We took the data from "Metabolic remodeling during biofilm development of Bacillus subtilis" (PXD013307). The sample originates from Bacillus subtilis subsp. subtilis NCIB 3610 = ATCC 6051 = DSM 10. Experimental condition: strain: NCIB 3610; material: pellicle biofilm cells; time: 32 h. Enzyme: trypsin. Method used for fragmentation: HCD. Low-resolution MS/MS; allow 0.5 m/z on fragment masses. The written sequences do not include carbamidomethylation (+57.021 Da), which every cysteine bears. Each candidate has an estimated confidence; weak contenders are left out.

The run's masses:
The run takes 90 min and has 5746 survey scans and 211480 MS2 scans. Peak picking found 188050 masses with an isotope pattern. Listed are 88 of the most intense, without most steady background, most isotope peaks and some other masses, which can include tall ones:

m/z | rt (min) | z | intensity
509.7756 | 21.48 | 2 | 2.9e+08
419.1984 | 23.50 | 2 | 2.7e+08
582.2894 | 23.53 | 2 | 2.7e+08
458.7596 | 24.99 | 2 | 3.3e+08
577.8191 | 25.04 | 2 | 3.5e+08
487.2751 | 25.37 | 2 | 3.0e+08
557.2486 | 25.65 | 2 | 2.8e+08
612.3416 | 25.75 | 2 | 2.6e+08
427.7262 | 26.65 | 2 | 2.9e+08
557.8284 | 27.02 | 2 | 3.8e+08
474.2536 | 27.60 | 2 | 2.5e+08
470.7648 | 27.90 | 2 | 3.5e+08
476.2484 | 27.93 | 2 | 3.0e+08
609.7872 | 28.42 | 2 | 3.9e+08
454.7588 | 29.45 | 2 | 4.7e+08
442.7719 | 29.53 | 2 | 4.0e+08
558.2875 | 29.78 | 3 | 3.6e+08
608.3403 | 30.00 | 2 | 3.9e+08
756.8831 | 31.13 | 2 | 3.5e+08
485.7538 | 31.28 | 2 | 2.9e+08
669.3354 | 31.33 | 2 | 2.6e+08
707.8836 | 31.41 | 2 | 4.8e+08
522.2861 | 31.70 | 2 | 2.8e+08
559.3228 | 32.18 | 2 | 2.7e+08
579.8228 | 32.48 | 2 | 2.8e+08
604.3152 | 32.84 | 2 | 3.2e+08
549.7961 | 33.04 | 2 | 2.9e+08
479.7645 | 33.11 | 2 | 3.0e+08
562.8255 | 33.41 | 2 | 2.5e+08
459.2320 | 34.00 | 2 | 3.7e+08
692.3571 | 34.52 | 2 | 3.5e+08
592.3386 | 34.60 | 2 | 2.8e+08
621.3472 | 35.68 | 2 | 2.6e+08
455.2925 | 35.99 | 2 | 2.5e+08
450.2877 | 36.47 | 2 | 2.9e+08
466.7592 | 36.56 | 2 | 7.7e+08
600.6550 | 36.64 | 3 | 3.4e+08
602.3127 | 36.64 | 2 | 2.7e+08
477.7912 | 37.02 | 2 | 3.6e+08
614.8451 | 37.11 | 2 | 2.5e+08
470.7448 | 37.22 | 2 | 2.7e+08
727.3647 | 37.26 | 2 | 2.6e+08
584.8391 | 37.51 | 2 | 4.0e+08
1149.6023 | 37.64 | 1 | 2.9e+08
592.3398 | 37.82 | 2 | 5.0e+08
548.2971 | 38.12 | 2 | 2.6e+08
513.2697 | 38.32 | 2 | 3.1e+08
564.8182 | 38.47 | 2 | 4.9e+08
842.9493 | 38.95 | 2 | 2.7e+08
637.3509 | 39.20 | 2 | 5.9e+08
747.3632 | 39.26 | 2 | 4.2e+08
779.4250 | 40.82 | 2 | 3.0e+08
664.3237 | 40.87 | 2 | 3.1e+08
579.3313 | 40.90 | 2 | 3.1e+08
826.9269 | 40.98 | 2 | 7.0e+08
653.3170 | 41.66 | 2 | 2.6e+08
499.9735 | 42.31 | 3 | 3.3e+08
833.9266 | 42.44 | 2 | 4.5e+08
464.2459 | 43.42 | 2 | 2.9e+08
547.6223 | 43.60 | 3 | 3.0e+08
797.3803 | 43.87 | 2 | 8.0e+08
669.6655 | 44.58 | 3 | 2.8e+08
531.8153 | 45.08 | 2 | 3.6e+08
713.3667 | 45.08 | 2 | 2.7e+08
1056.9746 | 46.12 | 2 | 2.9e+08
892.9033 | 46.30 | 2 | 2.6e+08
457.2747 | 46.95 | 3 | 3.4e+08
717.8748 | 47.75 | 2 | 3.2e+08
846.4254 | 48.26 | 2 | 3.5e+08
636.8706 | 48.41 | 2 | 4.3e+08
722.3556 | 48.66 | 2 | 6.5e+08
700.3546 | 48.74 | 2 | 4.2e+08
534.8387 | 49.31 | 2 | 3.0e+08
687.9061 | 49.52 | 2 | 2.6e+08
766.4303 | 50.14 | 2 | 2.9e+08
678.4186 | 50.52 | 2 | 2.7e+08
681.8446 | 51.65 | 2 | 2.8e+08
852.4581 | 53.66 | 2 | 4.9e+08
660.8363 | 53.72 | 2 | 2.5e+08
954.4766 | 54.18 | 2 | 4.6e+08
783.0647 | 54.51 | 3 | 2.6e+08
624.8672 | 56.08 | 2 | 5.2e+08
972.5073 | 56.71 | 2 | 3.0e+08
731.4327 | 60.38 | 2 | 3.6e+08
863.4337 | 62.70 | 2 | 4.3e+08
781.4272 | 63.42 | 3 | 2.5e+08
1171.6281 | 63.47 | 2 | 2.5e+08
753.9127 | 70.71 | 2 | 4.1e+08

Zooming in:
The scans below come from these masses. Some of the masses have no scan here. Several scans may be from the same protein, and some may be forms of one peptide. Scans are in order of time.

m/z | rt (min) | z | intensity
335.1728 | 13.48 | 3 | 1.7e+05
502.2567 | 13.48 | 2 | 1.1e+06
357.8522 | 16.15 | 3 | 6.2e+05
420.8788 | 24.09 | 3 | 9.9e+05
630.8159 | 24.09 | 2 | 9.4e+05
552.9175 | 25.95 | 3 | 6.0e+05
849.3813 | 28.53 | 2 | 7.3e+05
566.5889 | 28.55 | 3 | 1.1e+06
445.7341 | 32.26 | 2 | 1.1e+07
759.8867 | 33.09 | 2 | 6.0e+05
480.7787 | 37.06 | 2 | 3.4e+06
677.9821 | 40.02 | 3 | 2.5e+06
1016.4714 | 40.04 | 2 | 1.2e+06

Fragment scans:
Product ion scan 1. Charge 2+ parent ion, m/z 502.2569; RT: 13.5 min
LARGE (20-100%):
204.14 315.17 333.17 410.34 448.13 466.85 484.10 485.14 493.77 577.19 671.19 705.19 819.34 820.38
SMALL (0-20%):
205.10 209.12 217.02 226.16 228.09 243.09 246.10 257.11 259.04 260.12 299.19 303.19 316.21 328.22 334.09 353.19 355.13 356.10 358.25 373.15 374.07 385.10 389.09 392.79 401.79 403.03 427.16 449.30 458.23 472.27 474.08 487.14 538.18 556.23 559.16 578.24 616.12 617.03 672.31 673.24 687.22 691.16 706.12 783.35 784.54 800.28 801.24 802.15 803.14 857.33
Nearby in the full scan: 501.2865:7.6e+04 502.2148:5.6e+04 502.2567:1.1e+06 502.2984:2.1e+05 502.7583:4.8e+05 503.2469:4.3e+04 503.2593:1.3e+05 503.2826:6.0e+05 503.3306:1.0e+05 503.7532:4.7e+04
Peak assignments: [(204.14, "y2"), (333.17, "y3"), (448.13, "y4"), (577.19, "y5"), (705.19, "y6"), (353.19, "y6^2"), (819.34, "y7"), (410.34, "y7^2"), (466.85, "y8^2"), (299.19, "b3"), (427.16, "b4"), (556.23, "b5"), (671.19, "b6"), (800.28, "b7"), (857.33, "b8"), (315.17, "y3-18"), (559.16, "y5-18"), (687.22, "y6-18"), (538.18, "b5-18"), (783.35, "b7-17"), (449.30, "y4 M+1"), (578.24, "y5 M+1"), (672.31, "b6 M+1"), (706.12, "y6 M+1"), (820.38, "y7 M+1")]
Potential peptides:
1. ALNKEDEGK: 99%

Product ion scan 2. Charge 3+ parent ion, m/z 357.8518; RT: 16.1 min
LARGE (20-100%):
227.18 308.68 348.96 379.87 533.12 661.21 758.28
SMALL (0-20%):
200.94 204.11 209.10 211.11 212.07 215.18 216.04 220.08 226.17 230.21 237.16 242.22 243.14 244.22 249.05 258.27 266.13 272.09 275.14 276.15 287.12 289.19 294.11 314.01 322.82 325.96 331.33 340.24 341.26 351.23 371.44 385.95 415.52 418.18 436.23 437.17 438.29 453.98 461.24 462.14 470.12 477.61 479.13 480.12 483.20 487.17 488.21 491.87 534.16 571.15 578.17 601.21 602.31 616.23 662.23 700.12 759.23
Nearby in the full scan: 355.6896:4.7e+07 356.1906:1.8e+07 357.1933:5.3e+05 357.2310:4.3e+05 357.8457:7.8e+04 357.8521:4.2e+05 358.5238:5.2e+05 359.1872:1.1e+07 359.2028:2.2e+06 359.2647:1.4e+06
Peak assignments: [(289.19, "y2"), (418.18, "y3"), (533.12, "y4"), (661.21, "y5"), (331.33, "y5^2"), (758.28, "y6"), (379.87, "y6^2"), (436.23, "y7^2"), (200.94, "b2"), (314.01, "b3"), (272.09, "y2-17"), (534.16, "y4 M+1"), (662.23, "y5 M+1"), (759.23, "y6 M+1")]
Potential peptides:
1. AELPKDENR: 99%

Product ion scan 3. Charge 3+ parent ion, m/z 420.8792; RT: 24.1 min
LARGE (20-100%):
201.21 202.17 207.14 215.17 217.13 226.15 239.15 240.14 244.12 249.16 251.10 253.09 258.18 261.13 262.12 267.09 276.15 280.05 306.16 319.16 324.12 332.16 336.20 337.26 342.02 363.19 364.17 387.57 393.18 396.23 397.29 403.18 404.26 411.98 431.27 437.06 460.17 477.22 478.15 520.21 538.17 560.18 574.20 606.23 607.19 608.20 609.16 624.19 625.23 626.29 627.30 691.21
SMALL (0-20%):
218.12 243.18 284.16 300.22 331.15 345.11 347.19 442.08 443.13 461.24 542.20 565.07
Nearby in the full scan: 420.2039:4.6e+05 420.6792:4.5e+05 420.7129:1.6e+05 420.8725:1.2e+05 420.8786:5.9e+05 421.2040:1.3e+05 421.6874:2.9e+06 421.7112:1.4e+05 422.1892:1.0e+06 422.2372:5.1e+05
Peak assignments: [(261.13, "y2"), (431.27, "y4"), (560.18, "y5"), (324.12, "b3"), (437.06, "b4"), (243.18, "y2-18"), (244.12, "y2-17"), (306.16, "b3-18"), (538.17, "b5 or y9^2")]
Potential peptides:
1. ADHITYEGLNK: 99%

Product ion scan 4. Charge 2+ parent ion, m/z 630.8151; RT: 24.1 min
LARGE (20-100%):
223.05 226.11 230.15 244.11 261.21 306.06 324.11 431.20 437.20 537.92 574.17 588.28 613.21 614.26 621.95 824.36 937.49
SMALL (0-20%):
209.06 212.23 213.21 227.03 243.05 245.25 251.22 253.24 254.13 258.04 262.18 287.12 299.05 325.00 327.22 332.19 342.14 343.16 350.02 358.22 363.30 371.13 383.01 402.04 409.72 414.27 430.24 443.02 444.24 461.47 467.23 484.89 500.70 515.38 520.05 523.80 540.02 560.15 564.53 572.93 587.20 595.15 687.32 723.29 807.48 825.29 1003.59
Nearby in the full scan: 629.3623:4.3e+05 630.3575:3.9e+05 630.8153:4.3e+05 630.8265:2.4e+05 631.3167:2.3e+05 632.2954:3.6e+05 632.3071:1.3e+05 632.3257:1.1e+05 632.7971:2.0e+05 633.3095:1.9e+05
Same neutral mass as scan 3, in a different charge state and at about the same time. The peaks in common include scan 3's b3, b4, y2, y4 and y5.
Peak assignments: [(261.21, "y2"), (431.20, "y4"), (560.15, "y5"), (723.29, "y6"), (824.36, "y7"), (937.49, "y8"), (537.92, "y9^2"), (324.11, "b3"), (437.20, "b4"), (244.11, "y2-17"), (306.06, "b3-18"), (621.95, "precursor-18^2"), (825.29, "y7 M+1")]
Potential peptides:
1. ADHITYEGLNK: 99%

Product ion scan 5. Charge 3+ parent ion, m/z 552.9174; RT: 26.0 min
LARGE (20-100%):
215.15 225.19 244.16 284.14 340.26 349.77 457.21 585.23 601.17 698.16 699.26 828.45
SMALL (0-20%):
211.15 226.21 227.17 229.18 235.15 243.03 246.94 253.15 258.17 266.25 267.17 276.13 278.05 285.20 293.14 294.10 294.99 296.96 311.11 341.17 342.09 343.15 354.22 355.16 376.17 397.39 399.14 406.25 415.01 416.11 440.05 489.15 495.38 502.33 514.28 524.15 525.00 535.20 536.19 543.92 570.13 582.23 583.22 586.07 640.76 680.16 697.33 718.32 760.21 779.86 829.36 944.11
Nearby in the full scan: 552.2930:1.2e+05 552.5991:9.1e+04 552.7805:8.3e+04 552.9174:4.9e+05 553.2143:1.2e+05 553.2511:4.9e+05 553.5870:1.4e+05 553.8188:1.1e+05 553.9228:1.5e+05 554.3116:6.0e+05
Peak assignments: [(284.14, "y2"), (399.14, "y3"), (514.28, "y4"), (601.17, "y5"), (698.16, "y6"), (349.77, "y6^2"), (244.16, "b2"), (235.15, "b4^2"), (582.23, "b5"), (828.45, "b7"), (354.22, "b3-18"), (415.01, "b7^2 or y7^2"), (699.26, "y6 M+1")]
Potential peptides:
1. DQKPLMDMPSDDHK: 99%

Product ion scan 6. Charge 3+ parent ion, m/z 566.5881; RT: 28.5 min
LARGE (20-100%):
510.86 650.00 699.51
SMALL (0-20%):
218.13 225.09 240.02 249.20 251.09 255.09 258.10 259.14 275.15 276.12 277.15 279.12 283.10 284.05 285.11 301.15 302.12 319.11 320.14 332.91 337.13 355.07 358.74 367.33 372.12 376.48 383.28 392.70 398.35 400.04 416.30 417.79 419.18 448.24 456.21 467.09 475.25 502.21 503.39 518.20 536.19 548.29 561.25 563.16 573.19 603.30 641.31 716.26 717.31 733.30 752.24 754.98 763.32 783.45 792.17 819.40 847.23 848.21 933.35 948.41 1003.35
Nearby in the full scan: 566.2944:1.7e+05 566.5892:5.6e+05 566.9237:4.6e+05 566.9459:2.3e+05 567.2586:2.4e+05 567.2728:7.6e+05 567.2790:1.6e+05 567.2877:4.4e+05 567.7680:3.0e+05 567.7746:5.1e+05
Peak assignments: [(417.79, "y6^2"), (475.25, "y7^2"), (650.00, "y10^2"), (699.51, "y11^2"), (763.32, "y12^2"), (792.17, "y13^2"), (301.15, "b3"), (400.04, "b4"), (258.10, "y2-18"), (503.39, "y12-18^3"), (283.10, "b3-18"), (510.86, "y8^2 or b9^2"), (563.16, "y4 or b5")]
Potential peptides:
1. N[Deamidated]GQVYDADRDTWTR: 95%

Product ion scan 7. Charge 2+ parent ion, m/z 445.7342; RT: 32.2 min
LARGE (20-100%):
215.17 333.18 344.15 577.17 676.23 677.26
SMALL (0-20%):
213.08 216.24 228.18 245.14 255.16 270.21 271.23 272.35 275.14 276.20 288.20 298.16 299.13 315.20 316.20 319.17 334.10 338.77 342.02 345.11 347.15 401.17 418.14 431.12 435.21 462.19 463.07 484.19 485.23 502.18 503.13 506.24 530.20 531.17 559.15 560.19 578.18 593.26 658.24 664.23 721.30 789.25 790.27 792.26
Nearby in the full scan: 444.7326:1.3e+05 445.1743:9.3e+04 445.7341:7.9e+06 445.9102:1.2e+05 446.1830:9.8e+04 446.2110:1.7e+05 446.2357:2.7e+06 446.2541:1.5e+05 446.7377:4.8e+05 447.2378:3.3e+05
Peak assignments: [(333.18, "y2"), (462.19, "y3"), (577.17, "y4"), (676.23, "y5"), (789.25, "y6"), (215.17, "b2"), (315.20, "y2-18"), (316.20, "y2-17"), (530.20, "a5"), (463.07, "y3 M+1"), (578.18, "y4 M+1"), (677.26, "y5 M+1"), (790.27, "y6 M+1")]
Potential peptides:
1. TIVDEWK: 99%

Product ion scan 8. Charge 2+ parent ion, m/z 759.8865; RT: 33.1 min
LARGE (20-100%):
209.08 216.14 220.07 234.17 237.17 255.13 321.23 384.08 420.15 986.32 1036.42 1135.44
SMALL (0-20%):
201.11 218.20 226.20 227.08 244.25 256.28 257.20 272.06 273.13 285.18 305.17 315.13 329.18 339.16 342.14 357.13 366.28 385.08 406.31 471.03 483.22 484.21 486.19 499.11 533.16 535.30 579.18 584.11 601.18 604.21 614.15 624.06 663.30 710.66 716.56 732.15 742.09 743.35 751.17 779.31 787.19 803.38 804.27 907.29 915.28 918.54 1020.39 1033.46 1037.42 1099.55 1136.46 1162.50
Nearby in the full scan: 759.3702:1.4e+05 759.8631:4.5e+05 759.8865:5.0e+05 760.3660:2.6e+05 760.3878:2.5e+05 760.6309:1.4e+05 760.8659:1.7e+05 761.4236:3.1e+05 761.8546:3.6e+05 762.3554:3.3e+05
Peak assignments: [(234.17, "y2"), (321.23, "y3"), (420.15, "y4"), (533.16, "y5"), (604.21, "y6"), (803.38, "y8"), (918.54, "y9"), (1033.46, "y10"), (1162.50, "y11"), (244.25, "b2"), (357.13, "b3"), (486.19, "b4"), (601.18, "b5"), (716.56, "b6"), (787.19, "b7"), (915.28, "b8"), (986.32, "b9"), (1099.55, "b10"), (226.20, "b2-18"), (339.16, "b3-18"), (584.11, "b5-17"), (329.18, "a3"), (216.14, "a2 or y2-18"), (751.17, "precursor-18^2")]
Potential peptides:
1. KDIEDDAQALVSSK: 99%

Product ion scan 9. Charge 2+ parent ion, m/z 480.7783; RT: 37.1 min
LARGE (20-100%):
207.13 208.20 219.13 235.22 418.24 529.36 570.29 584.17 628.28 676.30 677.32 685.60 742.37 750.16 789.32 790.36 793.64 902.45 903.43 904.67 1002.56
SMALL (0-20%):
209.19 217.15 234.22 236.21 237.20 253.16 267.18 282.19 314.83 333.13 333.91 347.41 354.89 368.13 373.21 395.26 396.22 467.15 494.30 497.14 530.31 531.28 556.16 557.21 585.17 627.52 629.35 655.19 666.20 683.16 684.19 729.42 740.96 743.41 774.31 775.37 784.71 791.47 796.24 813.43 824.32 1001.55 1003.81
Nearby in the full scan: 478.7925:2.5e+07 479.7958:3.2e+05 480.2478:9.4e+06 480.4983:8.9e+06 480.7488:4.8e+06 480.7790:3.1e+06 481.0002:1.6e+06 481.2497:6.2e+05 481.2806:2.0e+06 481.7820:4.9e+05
Peak assignments: [(234.22, "y2"), (418.24, "y4"), (531.28, "y5"), (628.28, "y6"), (314.83, "y6^2"), (742.37, "y7"), (813.43, "y8"), (219.13, "b2"), (333.13, "b3"), (629.35, "y6 M+1"), (743.41, "y7 M+1")]
Potential peptides:
1. FANPIALSK: 99%

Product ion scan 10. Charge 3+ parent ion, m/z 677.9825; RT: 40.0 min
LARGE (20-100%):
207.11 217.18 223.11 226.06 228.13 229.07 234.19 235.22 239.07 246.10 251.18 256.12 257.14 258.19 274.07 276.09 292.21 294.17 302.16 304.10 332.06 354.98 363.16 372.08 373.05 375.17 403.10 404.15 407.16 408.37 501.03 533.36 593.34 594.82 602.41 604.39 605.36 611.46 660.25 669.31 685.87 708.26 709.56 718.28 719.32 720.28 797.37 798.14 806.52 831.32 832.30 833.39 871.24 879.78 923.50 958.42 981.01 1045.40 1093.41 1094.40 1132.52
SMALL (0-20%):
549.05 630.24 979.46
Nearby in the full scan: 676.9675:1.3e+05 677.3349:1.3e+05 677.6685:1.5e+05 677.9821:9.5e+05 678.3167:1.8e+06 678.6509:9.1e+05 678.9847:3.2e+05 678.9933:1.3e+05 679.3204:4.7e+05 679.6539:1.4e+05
Peak assignments: [(294.17, "y2"), (407.16, "y3"), (593.34, "y5"), (708.26, "y6"), (871.24, "y7"), (958.42, "y8"), (1045.40, "y9"), (1132.52, "y10"), (685.87, "y12^2"), (806.52, "y14^2"), (879.78, "y15^2"), (923.50, "y16^2"), (981.01, "y17^2"), (274.07, "b3"), (549.05, "b5"), (276.09, "y2-18"), (797.37, "y14-18^2"), (256.12, "b3-18"), (403.10, "b4-18"), (246.10, "a3")]
Potential peptides:
1. ADSFQLHTSSSYDGEIFK: 99%

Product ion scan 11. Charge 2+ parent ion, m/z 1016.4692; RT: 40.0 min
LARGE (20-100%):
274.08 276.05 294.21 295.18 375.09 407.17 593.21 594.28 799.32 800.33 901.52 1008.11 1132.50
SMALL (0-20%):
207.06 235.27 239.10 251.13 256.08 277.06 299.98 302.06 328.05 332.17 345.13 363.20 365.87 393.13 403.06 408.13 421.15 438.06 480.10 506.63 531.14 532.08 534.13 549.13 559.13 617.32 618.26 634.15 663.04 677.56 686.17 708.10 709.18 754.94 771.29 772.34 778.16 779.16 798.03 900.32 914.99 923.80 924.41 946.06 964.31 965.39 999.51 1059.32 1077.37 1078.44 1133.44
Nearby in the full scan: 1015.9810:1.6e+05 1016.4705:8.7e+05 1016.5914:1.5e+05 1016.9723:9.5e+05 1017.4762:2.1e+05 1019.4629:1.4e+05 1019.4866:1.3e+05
Same neutral mass as scan 10, at another charge and at about the same time. Shared peaks include that scan's b3, b5, y2, y3, y5 and y10.
Peak assignments: [(294.21, "y2"), (407.17, "y3"), (593.21, "y5"), (1132.50, "y10"), (617.32, "y11^2"), (274.08, "b3"), (421.15, "b4"), (549.13, "b5"), (799.32, "b7"), (900.32, "b8"), (276.05, "y2-18"), (256.08, "b3-18"), (403.06, "b4-18"), (531.14, "b5-18"), (393.13, "a4"), (771.29, "a7"), (408.13, "y3 M+1"), (1133.44, "y10 M+1")]
Potential peptides:
1. ADSFQLHTSSSYDGEIFK: 99%

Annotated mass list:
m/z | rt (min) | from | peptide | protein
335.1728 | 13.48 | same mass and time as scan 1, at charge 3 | ALNKEDEGK | yfmC
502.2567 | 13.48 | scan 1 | ALNKEDEGK | yfmC
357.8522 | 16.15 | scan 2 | AELPKDENR | yfmC
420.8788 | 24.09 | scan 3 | ADHITYEGLNK | yycI
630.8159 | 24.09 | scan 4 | ADHITYEGLNK | yycI
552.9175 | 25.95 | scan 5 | DQKPLMDMPSDDHK | yycI
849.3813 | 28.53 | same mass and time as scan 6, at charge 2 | N[Deamidated]GQVYDADRDTWTR | yfmC
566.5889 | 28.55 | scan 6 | N[Deamidated]GQVYDADRDTWTR | yfmC
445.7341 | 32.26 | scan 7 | TIVDEWK | yfmC
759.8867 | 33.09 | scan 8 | KDIEDDAQALVSSK | yycI
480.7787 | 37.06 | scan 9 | FANPIALSK | yycI
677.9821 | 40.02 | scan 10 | ADSFQLHTSSSYDGEIFK | yfmC
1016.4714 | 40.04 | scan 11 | ADSFQLHTSSSYDGEIFK | yfmC

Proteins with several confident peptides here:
- Scans 1, 2, 6, 7, 10 and 11: 5 peptides of Fe(3+)-citrate-binding protein YfmC (yfmC, O34348). These scans cover residues 166-174, 189-197, 206-223, 262-268 and 281-294 of its 315 residues.
- Scans 3, 4, 5, 8 and 9: 4 peptides of Two-component system WalR/WalK regulatory protein YycI (yycI, Q45612). These scans cover residues 49-59, 84-97 and 105-127 of its 280 residues.